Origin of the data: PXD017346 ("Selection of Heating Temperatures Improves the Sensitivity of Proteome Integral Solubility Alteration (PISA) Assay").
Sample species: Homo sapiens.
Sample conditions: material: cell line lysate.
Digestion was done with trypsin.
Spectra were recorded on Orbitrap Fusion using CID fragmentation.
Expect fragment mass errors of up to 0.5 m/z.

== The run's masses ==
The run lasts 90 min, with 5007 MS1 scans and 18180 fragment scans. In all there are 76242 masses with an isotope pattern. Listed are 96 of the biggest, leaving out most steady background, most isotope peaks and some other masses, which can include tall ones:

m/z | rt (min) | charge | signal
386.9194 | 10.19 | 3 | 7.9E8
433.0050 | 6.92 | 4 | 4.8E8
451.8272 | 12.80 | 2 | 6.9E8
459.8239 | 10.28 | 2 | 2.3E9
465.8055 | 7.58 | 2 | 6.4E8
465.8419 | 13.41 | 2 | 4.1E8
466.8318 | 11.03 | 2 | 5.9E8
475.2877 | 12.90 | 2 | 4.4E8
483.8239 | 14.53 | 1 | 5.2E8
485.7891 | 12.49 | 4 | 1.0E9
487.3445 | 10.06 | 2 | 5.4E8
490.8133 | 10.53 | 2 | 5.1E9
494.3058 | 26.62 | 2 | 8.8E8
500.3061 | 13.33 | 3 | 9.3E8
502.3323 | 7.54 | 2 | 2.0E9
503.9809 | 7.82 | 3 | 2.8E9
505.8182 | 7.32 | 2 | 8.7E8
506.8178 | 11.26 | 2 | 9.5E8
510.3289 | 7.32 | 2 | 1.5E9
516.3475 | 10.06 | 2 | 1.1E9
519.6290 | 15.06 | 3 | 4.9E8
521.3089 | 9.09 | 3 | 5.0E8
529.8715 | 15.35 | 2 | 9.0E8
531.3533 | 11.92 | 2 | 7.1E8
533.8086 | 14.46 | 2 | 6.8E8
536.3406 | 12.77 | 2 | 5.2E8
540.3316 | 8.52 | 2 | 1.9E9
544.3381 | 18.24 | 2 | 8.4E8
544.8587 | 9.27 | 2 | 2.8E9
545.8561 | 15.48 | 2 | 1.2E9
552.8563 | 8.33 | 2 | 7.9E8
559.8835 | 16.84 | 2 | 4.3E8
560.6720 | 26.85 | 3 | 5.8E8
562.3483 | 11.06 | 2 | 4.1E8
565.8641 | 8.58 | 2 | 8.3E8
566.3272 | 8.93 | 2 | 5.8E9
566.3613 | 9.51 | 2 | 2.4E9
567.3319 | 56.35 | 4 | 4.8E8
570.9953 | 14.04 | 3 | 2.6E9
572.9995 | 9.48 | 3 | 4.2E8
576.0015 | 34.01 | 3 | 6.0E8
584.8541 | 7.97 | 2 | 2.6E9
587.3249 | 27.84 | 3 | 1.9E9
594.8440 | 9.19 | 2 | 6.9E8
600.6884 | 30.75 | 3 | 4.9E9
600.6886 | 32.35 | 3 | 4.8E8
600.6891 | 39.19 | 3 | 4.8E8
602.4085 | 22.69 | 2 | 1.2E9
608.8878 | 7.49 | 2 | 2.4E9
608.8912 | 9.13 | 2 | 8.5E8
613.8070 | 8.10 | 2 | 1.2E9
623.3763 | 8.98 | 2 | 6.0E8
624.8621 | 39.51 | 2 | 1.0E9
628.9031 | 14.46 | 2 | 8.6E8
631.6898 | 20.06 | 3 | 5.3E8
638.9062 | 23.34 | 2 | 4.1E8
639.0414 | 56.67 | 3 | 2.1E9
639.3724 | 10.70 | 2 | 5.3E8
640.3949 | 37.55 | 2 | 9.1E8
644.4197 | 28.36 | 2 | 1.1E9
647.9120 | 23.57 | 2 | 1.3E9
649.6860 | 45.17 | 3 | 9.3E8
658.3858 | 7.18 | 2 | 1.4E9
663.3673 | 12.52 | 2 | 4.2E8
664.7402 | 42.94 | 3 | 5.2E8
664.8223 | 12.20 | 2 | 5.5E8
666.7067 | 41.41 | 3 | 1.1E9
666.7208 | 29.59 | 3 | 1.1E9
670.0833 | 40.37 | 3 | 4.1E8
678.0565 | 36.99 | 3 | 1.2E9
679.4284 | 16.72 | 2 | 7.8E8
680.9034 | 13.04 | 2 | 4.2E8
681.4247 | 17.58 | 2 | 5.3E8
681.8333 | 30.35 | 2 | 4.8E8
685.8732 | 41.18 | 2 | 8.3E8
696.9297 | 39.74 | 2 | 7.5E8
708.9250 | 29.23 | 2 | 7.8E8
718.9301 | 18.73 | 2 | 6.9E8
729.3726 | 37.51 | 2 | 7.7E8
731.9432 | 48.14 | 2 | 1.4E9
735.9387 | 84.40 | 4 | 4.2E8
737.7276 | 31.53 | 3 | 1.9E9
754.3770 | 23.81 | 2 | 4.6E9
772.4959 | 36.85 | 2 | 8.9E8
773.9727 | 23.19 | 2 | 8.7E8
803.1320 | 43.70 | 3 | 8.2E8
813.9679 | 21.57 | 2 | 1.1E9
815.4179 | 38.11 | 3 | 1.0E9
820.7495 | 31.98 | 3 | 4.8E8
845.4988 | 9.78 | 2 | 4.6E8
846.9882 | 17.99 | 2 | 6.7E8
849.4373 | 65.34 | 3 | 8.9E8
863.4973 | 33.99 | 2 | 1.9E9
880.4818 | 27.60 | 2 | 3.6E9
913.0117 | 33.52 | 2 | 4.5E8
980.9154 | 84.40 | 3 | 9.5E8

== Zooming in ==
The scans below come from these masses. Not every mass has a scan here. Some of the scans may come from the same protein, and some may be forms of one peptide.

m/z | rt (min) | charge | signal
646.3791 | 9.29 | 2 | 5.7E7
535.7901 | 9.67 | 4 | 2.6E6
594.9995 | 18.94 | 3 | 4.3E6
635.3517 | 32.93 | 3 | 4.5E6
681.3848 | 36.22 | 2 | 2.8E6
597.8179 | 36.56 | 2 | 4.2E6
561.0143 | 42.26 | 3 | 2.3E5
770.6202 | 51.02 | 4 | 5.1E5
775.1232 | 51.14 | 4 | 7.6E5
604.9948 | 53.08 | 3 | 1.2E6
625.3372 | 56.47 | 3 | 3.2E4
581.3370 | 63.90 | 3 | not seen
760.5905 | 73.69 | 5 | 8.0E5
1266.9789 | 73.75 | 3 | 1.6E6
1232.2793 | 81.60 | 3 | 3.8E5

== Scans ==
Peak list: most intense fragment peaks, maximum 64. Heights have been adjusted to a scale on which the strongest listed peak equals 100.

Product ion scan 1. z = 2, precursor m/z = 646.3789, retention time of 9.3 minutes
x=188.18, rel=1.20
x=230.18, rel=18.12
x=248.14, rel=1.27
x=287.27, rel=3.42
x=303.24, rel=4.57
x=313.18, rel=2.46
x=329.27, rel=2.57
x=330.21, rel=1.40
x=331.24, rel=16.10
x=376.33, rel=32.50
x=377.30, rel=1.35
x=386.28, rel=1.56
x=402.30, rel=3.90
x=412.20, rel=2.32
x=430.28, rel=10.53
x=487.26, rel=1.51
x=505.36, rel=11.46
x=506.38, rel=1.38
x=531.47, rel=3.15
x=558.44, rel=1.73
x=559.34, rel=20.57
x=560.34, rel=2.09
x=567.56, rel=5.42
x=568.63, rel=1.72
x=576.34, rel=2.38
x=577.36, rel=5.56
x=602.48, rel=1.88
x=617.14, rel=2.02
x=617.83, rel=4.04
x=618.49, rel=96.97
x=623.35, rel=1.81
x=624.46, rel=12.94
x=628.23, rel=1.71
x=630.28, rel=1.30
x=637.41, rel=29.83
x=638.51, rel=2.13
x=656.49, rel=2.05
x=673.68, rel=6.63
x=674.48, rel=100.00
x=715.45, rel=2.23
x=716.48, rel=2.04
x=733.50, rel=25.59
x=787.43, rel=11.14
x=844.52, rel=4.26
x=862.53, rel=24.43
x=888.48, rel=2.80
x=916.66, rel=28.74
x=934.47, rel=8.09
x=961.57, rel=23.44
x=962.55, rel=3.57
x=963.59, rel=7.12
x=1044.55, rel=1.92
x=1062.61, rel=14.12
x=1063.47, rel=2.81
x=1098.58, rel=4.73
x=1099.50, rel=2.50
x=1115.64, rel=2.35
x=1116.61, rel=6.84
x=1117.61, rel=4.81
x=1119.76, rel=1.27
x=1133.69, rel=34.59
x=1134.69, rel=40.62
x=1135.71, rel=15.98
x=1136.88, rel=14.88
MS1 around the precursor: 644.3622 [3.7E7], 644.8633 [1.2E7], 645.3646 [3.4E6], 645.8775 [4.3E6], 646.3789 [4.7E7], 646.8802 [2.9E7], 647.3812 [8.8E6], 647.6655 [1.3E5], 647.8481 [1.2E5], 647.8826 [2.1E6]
Assignment: (tmt)-TVEDLEK(tmt)
Confidence: secure
Other candidates: none found
Protein: Microtubule-associated protein RP/EB family member 1 (MAPRE1, Q15691)
Fragment matches:
  303.24 a1
  331.24 b1
  376.33 y1
  377.30 y1 isotope
  402.30 a2
  412.20 b2-H2O
  430.28 b2
  505.36 y2
  506.38 y2 isotope
  531.47 a3
  559.34 b3
  560.34 b3 isotope
  618.49 y3
  637.41 prec-H2O++
  656.49 b4-H2O
  674.48 b4
  715.45 y4-H2O
  733.50 y4
  787.43 b5
  844.52 y5-H2O
  862.53 y5
  888.48 a6
  916.66 b6
  961.57 y6
  962.55 y6 isotope

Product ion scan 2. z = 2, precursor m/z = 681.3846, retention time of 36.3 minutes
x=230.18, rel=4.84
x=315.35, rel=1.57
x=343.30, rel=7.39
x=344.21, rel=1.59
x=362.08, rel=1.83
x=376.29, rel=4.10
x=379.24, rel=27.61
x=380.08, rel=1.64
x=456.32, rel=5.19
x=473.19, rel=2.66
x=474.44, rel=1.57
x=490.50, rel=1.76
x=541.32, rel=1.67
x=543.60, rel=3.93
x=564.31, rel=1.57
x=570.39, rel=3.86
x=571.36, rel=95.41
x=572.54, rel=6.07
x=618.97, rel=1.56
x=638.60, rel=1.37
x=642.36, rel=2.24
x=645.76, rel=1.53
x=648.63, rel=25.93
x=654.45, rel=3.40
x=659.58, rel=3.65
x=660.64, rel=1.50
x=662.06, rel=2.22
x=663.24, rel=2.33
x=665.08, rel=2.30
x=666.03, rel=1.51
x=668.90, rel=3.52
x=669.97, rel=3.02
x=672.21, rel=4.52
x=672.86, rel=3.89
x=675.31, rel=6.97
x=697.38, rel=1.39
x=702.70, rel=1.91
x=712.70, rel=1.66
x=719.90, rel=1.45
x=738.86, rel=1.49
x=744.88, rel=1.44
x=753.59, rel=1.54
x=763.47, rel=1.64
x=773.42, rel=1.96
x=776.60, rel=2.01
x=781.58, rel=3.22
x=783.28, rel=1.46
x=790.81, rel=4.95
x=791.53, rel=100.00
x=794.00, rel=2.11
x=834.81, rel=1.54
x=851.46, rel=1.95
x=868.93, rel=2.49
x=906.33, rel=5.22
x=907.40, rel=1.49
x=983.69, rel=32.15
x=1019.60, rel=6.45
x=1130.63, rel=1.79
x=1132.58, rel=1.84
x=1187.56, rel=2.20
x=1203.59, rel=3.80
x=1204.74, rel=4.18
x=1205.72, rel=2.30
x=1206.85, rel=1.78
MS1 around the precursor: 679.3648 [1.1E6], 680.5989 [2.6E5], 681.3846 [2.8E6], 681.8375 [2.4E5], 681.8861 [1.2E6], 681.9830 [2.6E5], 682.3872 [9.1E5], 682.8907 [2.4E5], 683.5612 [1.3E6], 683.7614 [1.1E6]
Assignment: (tmt)-LIDPISDFGR
Confidence: secure
Other candidates: none found
Protein: Phosphatidylinositol-3,5-bisphosphate 3-phosphatase MTMR8 (MTMR8, Q96EF0)
Fragment matches:
  343.30 b1
  379.24 y3
  380.08 y3 isotope
  456.32 b2
  543.60 a3
  571.36 b3
  572.54 b3 isotope
  781.58 b5
  791.53 y7
  983.69 b7
  1019.60 y9
  1187.56 b9

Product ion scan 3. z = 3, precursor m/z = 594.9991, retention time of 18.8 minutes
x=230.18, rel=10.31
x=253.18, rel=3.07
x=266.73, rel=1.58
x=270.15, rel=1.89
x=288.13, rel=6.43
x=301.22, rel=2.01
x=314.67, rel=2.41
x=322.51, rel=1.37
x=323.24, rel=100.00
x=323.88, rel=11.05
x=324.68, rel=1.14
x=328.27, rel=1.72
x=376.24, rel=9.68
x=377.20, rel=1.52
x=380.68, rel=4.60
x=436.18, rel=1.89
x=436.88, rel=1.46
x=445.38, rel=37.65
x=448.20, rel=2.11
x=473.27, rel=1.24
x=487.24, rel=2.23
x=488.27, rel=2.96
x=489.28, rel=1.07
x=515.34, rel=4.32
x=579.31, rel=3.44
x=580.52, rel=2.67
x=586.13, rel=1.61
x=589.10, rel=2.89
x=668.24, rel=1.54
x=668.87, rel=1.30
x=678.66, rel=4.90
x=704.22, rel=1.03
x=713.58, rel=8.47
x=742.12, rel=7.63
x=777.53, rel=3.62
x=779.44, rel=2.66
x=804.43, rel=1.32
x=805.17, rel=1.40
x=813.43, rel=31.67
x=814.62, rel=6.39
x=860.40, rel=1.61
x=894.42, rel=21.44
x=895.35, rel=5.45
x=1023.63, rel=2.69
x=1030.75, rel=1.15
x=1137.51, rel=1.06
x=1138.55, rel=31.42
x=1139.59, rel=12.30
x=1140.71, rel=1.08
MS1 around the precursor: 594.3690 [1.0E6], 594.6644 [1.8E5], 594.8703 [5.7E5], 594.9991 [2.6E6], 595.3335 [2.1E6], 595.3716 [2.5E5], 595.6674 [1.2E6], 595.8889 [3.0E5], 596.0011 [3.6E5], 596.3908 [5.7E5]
Assignment: (tmt)-AFMVTDEDIRK(tmt)
Confidence: secure
Other candidates: none found
Protein: Methyl-CpG-binding domain protein 3 (MBD3, O95983)
Fragment matches:
  301.22 b1
  323.24 y3++
  376.24 y1
  377.20 y1 isotope
  445.38 y5++
  448.20 b2
  515.34 y2-NH3
  579.31 b3
  589.10 prec-H2O+++
  742.12 y10++
  779.44 b5
  894.42 b6
  895.35 b6 isotope
  1023.63 b7
  1138.55 b8
  1139.59 b8 isotope

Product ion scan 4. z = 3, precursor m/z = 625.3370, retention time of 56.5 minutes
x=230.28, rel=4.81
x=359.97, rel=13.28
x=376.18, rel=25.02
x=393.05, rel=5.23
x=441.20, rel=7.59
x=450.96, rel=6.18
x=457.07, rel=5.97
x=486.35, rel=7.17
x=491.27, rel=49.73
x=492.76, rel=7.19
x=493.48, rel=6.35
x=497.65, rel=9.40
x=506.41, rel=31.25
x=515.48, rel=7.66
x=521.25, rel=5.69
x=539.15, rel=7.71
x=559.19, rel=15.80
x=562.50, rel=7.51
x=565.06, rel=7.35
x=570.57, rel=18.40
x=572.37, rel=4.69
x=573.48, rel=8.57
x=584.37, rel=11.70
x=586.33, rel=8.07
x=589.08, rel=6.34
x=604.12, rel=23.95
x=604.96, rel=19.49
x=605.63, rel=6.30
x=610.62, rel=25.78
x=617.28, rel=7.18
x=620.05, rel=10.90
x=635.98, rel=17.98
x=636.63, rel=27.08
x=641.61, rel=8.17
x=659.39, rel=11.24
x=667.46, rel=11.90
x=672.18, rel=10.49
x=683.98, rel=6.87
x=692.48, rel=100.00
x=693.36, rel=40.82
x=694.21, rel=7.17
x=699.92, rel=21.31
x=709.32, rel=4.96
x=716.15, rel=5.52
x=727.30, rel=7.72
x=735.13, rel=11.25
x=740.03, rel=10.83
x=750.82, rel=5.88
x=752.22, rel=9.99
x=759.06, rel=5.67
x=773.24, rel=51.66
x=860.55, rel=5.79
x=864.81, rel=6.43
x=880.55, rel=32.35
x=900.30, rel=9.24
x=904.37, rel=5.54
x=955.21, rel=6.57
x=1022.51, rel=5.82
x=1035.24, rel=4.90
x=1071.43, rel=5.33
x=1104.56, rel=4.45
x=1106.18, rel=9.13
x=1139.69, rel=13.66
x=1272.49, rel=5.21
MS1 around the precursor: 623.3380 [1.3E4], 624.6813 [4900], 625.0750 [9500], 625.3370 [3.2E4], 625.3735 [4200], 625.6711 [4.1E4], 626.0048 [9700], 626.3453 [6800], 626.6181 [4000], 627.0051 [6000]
Assignment: (tmt)-FFDLQMQMLDK(tmt)
Confidence: secure
Other candidates: none found
Protein: SH3 and PX domain-containing protein 2B (SH3PXD2B, A1X283)
Fragment matches:
  376.18 y1
  491.27 y2
  506.41 b6++
  570.57 b7++
  586.33 y3-H2O
  604.12 y3
  635.98 b8++
  692.48 b9++
  735.13 y4
  752.22 b4
  880.55 b5
  1104.56 y7-H2O
  1139.69 b7

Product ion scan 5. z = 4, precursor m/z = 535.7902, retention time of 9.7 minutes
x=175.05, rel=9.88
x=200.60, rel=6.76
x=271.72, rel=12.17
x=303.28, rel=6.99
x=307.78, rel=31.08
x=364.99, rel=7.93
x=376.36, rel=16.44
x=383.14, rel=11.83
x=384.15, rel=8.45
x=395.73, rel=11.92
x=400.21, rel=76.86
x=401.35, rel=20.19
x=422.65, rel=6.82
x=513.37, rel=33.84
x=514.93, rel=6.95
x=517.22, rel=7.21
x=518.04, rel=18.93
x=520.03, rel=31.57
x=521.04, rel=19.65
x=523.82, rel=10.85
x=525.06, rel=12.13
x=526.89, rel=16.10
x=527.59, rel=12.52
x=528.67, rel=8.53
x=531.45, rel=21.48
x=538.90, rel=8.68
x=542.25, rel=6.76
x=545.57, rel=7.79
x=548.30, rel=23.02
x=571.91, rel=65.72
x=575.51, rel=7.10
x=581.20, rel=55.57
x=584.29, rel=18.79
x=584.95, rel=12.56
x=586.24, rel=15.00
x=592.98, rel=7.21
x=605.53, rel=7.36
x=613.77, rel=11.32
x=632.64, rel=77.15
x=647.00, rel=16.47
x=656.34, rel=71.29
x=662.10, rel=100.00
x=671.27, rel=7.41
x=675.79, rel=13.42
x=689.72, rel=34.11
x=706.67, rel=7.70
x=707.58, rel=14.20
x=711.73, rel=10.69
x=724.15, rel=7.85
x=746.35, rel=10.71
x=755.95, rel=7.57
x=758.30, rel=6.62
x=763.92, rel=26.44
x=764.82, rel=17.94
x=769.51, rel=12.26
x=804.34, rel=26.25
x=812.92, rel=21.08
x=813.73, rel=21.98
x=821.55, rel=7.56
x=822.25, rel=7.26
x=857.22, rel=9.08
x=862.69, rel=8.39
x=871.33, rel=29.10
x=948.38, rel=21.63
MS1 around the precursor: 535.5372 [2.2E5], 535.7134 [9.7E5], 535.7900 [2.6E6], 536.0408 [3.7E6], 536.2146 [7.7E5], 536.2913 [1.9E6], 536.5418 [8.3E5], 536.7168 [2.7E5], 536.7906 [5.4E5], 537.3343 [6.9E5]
Assignment: (tmt)-IRDNWNRPIC(cam)SVPGAR
Confidence: secure
Other candidates: none found
Protein: Serine palmitoyltransferase 2 (SPTLC2, O15270)
Fragment matches:
  175.05 y1
  200.60 y4++
  303.28 y3
  307.78 b3++
  383.14 y4-NH3
  400.21 y4
  401.35 y4 isotope
  514.93 b6++
  531.45 prec-H2O++++
  581.20 b12+++
  586.24 y6
  592.98 b7++
  613.77 y11++ or b13+++
  632.64 b14+++ or b8-H2O++
  656.34 b15+++
  746.35 y7
  763.92 y13++
  871.33 b12++
  948.38 b14++

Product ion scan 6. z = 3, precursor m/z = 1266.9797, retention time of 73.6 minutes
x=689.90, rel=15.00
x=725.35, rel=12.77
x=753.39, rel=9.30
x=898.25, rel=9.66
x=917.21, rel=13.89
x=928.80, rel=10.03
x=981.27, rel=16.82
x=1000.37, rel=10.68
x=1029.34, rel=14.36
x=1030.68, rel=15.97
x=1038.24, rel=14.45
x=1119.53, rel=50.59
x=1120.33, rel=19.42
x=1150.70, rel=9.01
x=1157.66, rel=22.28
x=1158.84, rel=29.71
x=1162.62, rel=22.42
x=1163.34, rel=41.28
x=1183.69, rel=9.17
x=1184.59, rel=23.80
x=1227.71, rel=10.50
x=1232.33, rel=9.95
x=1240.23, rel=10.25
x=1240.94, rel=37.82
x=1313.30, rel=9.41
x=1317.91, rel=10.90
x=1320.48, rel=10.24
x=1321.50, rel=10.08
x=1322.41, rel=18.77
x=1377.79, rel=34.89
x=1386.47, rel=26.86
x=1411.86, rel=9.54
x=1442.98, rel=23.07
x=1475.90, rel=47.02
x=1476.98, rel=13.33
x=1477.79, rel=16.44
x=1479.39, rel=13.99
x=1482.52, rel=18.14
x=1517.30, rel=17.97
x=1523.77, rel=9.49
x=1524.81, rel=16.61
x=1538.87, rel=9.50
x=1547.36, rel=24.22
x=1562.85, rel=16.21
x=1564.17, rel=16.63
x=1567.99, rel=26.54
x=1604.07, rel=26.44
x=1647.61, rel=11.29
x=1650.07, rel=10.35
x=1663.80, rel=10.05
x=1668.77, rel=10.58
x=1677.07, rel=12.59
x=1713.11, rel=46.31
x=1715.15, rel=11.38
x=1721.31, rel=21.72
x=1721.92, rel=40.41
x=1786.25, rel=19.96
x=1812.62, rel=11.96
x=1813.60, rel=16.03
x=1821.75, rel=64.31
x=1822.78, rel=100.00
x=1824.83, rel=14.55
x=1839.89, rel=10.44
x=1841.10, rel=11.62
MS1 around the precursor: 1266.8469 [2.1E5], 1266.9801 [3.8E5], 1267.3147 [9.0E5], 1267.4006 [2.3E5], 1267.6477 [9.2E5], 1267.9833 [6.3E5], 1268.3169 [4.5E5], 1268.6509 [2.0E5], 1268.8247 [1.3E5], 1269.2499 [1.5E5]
Assignment: (tmt)-EFC(cam)SYLQYLEYLSQNRPPPNAYELFAK(tmt)
Confidence: secure
Other candidates: none found
Protein: Protein arginine N-methyltransferase 5 (PRMT5, O14744)
Fragment matches:
  753.39 b4
  981.27 y15++
  1119.53 y17++
  1157.66 b7
  1162.62 b16++
  1183.69 y18++
  1184.59 y8
  1240.23 y19++
  1475.90 y11
  1476.98 y11 isotope
  1482.52 b22++
  1523.77 y23++
  1562.85 b10
  1647.61 y25++
  1677.07 b25++
  1721.31 y26++

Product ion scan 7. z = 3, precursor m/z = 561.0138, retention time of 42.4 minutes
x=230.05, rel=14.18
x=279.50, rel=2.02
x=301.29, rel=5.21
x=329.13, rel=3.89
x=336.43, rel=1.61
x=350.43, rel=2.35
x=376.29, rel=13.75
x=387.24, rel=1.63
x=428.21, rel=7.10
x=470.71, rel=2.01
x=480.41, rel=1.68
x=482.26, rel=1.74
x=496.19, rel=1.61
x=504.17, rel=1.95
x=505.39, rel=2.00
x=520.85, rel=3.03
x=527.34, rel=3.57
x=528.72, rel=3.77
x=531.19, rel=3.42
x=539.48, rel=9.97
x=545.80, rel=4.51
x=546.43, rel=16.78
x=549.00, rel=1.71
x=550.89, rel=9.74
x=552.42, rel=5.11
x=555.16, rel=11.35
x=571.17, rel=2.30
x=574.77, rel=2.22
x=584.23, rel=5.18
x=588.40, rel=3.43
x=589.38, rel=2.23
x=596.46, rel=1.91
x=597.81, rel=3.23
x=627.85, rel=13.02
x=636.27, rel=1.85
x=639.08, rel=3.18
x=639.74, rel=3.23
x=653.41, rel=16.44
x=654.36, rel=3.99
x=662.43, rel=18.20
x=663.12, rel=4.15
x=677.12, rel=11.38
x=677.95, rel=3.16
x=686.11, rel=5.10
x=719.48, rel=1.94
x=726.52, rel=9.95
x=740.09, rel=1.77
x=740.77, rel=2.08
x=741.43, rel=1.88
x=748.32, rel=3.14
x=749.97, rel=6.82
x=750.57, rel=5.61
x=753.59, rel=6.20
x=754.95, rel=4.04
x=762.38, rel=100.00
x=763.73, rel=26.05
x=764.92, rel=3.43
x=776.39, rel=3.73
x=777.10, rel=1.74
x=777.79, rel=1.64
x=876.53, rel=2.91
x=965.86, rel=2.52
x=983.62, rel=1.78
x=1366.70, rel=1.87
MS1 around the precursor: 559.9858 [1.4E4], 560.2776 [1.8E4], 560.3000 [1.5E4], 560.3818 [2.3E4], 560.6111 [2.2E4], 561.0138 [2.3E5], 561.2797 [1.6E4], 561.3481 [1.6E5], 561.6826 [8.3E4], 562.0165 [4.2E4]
Assignment: (tmt)-VVISLQLTAEK(tmt), carrying a sodium ion in place of a proton (+21.982 Da) at an undetermined site
Confidence: uncertain
Other candidates: none found
Protein: Peroxiredoxin-6 (PRDX6, P30041), if the peptide is right
Fragment matches:
  301.29 a1
  329.13 b1
  350.43 y4++
  376.29 y1
  428.21 b2
  470.71 y6++
  555.16 prec-H2O+++
  571.17 y8++
  627.85 y9++
  653.41 b10++
  677.12 y10++
  741.43 b5

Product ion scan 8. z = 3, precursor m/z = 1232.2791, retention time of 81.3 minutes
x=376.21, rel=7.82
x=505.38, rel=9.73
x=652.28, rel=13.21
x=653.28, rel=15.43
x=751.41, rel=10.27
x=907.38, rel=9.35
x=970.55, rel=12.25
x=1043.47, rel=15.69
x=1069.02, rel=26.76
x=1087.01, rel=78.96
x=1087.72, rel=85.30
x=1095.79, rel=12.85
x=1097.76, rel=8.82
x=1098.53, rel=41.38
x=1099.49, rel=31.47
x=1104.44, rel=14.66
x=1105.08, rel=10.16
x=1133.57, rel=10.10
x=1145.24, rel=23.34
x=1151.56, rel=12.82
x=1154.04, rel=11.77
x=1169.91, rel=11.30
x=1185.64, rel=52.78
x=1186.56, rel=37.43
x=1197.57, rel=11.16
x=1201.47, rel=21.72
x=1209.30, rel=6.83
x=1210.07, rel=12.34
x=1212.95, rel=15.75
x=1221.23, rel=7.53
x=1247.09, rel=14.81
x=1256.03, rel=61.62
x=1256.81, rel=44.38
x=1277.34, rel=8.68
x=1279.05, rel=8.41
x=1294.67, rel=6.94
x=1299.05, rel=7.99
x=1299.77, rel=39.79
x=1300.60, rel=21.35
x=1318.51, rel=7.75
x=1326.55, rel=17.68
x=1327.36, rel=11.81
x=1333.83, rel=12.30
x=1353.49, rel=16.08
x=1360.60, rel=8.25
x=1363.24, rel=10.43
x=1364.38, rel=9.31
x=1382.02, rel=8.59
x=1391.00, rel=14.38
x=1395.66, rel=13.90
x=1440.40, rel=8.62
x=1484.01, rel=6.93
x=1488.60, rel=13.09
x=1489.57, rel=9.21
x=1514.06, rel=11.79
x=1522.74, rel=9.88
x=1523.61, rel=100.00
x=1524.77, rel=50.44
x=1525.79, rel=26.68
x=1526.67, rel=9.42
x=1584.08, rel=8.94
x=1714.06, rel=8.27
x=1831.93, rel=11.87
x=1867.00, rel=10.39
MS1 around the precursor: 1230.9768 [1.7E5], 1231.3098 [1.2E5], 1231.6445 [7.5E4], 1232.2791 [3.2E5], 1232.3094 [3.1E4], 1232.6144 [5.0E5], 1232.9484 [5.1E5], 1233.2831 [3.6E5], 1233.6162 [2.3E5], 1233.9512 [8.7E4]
Assignment: (tmt)-GYEDYLQSPLQPLMDNLESQTYEVFEK(tmt)
Confidence: probable
Other candidates: none found
Protein: Protein arginine N-methyltransferase 5 (PRMT5, O14744)
Fragment matches:
  376.21 y1
  505.38 y2
  652.28 y3
  751.41 y4
  970.55 b6
  1043.47 y6
  1087.01 y16++
  1098.53 b7
  1099.49 b7 isotope
  1104.44 b17++
  1185.64 b8
  1186.56 b8 isotope
  1256.03 y19++
  1299.05 y20++
  1326.55 b21++
  1363.24 y21++
  1395.66 b10
  1488.60 y10
  1489.57 y10 isotope
  1523.61 b11
  1524.77 b11 isotope

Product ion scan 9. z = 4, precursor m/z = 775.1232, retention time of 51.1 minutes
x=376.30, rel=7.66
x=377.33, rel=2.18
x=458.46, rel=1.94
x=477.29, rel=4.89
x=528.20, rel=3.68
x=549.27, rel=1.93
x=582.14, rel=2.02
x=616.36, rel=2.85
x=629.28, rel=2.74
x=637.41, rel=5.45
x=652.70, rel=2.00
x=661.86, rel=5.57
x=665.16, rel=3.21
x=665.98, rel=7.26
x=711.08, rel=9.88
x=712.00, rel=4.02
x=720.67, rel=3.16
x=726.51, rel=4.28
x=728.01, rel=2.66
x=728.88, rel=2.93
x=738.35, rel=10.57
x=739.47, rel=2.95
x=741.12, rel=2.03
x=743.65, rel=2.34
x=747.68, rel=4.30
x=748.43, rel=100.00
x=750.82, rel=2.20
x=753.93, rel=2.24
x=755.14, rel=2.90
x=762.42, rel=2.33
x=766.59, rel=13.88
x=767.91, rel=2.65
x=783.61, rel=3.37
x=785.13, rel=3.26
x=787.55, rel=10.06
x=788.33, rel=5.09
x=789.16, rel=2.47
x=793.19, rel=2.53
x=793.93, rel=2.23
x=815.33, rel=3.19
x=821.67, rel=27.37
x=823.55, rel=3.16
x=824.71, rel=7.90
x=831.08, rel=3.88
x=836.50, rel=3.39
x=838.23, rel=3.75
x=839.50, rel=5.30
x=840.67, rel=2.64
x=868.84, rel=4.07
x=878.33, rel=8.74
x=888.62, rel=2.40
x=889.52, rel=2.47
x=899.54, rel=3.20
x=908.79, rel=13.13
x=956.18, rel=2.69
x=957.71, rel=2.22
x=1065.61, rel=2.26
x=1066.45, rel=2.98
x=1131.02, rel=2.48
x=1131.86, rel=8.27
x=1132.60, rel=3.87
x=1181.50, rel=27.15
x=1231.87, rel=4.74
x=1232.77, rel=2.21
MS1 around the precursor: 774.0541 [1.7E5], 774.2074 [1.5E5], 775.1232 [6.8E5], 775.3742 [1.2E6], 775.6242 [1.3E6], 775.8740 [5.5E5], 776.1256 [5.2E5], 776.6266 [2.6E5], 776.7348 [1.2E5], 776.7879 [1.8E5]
Assignment: (tmt)-IC(cam)MDSPIDC(cam)VLLEC(cam)GHMVTC(cam)TK(tmt)
Confidence: secure
Other candidates: none found
Protein: E3 ubiquitin-protein ligase rififylin (RFFL, Q8WZ73)
Fragment matches:
  376.30 y1
  377.33 y1 isotope
  477.29 y2
  616.36 b3-H2O
  637.41 y3
  711.08 b10++
  738.35 y4
  739.47 y4 isotope
  836.50 b5
  839.50 y12++
  1065.61 b16++
  1131.02 b17++
  1131.86 y17++

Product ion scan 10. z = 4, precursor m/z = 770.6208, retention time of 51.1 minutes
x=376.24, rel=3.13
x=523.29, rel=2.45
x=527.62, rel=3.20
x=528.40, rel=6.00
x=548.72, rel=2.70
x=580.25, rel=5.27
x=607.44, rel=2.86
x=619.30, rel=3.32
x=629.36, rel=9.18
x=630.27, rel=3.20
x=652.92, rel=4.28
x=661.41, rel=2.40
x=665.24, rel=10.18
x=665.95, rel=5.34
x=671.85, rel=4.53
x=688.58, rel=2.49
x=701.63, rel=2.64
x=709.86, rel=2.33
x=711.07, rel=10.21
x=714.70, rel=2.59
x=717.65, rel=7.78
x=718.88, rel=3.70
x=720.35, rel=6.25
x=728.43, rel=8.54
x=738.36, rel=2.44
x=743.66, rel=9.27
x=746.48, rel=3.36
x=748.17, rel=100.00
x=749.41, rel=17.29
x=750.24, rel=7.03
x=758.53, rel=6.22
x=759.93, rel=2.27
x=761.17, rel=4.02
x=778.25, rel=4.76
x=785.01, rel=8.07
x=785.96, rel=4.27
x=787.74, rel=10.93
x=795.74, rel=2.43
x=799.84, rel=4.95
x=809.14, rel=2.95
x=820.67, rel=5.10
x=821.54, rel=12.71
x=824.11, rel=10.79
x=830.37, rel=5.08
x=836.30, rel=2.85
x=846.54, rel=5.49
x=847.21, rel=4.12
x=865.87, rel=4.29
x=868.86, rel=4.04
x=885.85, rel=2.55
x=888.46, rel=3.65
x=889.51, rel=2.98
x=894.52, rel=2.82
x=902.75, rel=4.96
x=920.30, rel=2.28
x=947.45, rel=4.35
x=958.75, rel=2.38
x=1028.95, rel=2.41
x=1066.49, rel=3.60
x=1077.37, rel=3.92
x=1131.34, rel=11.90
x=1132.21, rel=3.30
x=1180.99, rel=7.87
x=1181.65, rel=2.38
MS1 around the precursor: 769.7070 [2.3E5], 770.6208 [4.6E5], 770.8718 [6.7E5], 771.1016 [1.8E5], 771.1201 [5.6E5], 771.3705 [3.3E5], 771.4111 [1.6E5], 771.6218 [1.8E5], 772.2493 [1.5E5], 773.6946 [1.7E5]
Assignment: (tmt)-IC(cam)MDSPIDC(cam)VLLEC(cam)GHMVTC(cam)T(-h2o)K(tmt)
Confidence: outside chance
Other candidates: (tmt)-IC(cam)MDSPIDC(cam)VLLEC(cam)GHMVT(-h2o)C(cam)TK(tmt), outside chance
Too few site-determining ions to place the modification firmly.
Protein: E3 ubiquitin-protein ligase rififylin (RFFL, Q8WZ73), if the peptide is right
Fragment matches for the first candidate:
  376.24 y1
  619.30 y3
  720.35 y4
  821.54 y12-H2O++
  824.11 b12++
  830.37 y12++
  836.30 b5
  1131.34 b17++

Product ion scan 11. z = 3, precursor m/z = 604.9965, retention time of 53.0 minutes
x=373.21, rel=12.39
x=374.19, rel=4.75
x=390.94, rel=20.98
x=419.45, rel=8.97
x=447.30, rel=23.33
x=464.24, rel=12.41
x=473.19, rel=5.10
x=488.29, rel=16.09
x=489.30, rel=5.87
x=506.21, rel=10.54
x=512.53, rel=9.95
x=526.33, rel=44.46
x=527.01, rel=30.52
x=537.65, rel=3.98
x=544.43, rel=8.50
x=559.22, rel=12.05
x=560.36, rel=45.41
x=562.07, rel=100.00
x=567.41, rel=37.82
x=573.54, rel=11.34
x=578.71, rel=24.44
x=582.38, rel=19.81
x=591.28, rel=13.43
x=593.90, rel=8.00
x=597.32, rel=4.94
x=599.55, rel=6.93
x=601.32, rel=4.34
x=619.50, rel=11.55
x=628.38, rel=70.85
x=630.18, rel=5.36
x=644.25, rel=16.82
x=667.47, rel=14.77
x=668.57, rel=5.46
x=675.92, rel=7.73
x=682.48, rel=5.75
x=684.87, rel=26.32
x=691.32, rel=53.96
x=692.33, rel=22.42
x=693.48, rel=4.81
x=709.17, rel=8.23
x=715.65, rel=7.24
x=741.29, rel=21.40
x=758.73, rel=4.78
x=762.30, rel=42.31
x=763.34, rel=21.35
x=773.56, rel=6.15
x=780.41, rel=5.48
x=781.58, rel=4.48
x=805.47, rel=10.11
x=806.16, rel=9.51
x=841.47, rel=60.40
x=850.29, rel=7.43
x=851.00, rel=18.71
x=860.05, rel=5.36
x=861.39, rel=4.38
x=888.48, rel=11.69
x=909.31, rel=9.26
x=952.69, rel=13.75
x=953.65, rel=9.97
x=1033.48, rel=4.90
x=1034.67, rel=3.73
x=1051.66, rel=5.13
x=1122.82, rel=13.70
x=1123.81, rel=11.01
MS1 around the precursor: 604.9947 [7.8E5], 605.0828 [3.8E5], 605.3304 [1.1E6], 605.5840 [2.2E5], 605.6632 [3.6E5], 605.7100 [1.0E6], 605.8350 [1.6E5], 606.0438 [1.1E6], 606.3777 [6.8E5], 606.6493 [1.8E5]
Assignment: (tmt)-PGGLLLGDVAPNFEAN
Confidence: probable
Other candidates: none found
Protein: Peroxiredoxin-6 (PRDX6, P30041)
Fragment matches:
  526.33 b9++
  562.07 b10++
  667.47 b5 or b12++
  691.32 y6
  692.33 y6 isotope
  741.29 b13++
  762.30 y7
  763.34 y7 isotope
  780.41 b6
  805.47 b14++
  861.39 y8
  952.69 b8
  953.65 b8 isotope
  1033.48 y10
  1034.67 y10 isotope
  1051.66 b9
  1122.82 b10
  1123.81 b10 isotope

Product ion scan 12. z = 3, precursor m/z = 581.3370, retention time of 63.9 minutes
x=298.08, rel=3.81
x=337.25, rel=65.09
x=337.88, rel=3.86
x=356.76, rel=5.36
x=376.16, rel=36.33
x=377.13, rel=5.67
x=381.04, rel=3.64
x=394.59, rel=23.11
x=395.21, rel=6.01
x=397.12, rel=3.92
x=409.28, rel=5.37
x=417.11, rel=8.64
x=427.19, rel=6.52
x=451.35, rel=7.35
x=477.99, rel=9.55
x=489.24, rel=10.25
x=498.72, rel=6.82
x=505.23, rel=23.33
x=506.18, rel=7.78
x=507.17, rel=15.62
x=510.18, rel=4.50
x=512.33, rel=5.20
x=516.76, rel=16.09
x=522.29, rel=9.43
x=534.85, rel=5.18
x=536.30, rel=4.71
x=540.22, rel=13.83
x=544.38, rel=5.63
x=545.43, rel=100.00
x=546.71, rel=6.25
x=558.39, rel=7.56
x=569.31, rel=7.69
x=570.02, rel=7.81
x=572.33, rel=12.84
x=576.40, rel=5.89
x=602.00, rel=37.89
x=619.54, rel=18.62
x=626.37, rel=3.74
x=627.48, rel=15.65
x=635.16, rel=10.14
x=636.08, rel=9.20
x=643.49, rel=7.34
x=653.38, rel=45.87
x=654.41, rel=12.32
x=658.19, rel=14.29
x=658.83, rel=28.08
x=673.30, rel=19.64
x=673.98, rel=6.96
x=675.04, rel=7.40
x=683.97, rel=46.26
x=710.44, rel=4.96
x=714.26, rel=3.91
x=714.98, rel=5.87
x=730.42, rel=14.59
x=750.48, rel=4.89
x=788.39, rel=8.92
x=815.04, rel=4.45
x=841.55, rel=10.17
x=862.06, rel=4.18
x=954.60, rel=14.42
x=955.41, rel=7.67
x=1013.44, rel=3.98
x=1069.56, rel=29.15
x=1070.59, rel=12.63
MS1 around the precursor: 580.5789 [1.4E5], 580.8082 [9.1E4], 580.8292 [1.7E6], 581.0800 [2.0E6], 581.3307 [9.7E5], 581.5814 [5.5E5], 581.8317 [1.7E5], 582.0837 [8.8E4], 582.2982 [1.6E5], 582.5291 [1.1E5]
Assignment: ELAILLGMLDPAEK(tmt)
Confidence: secure
Other candidates: none found
Protein: Peroxiredoxin-6 (PRDX6, P30041)
Fragment matches:
  337.25 y4++
  376.16 y1
  377.13 y1 isotope
  394.59 y5++
  409.28 b4-H2O
  427.19 b4
  451.35 y6++
  477.99 b9++
  505.23 y2
  506.18 y2 isotope
  512.33 a5
  516.76 y7++
  522.29 b5-H2O
  540.22 b5
  545.43 y8++
  576.40 y3
  602.00 y9++
  619.54 b12++
  653.38 b6
  654.41 b6 isotope
  658.83 y10++
  673.30 y4
  683.97 b13++
  710.44 b7
  714.98 y11++
  750.48 y12++
  788.39 y5
  841.55 b8
  954.60 b9
  955.41 b9 isotope
  1069.56 b10
  1070.59 b10 isotope

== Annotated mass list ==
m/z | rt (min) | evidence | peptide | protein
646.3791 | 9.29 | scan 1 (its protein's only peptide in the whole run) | (tmt)-TVEDLEK(tmt) | MAPRE1 (rests on one peptide)
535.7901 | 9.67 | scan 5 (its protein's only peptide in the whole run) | (tmt)-IRDNWNRPIC(cam)SVPGAR | SPTLC2 (rests on one peptide)
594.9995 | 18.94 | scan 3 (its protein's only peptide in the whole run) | (tmt)-AFMVTDEDIRK(tmt) | MBD3 (rests on one peptide)
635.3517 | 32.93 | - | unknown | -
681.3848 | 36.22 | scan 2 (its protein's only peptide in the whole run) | (tmt)-LIDPISDFGR | MTMR8 (rests on one peptide)
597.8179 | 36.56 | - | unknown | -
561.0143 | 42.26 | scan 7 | (tmt)-VVISLQLTAEK(tmt) with a sodium ion in place of a proton (+21.982 Da) (unlocalised) (only a guess) | PRDX6, if the peptide is right
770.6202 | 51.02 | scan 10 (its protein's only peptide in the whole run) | (tmt)-IC(cam)MDSPIDC(cam)VLLEC(cam)GHMVTC(cam)T(-h2o)K(tmt) (only a guess) | RFFL, if the peptide is right (rests on one peptide)
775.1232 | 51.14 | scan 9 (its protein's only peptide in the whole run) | (tmt)-IC(cam)MDSPIDC(cam)VLLEC(cam)GHMVTC(cam)TK(tmt) | RFFL (rests on one peptide)
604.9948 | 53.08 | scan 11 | (tmt)-PGGLLLGDVAPNFEAN | PRDX6
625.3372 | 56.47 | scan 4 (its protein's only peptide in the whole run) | (tmt)-FFDLQMQMLDK(tmt) | SH3PXD2B (rests on one peptide)
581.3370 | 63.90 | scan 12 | ELAILLGMLDPAEK(tmt) | PRDX6
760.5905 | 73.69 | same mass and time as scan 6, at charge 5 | (tmt)-EFC(cam)SYLQYLEYLSQNRPPPNAYELFAK(tmt) | PRMT5
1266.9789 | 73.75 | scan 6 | (tmt)-EFC(cam)SYLQYLEYLSQNRPPPNAYELFAK(tmt) | PRMT5
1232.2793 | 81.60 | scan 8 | (tmt)-GYEDYLQSPLQPLMDNLESQTYEVFEK(tmt) | PRMT5

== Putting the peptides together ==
- Scans 6 and 8: 2 peptides of Protein arginine N-methyltransferase 5 (PRMT5, O14744). These scans cover residues 276-329 of its 637 residues.
- Scans 11 and 12: 2 peptides of Peroxiredoxin-6 (PRDX6, P30041). These scans cover residues 2-17 and 109-122 of its 224 residues. Scan 7 may belong here too.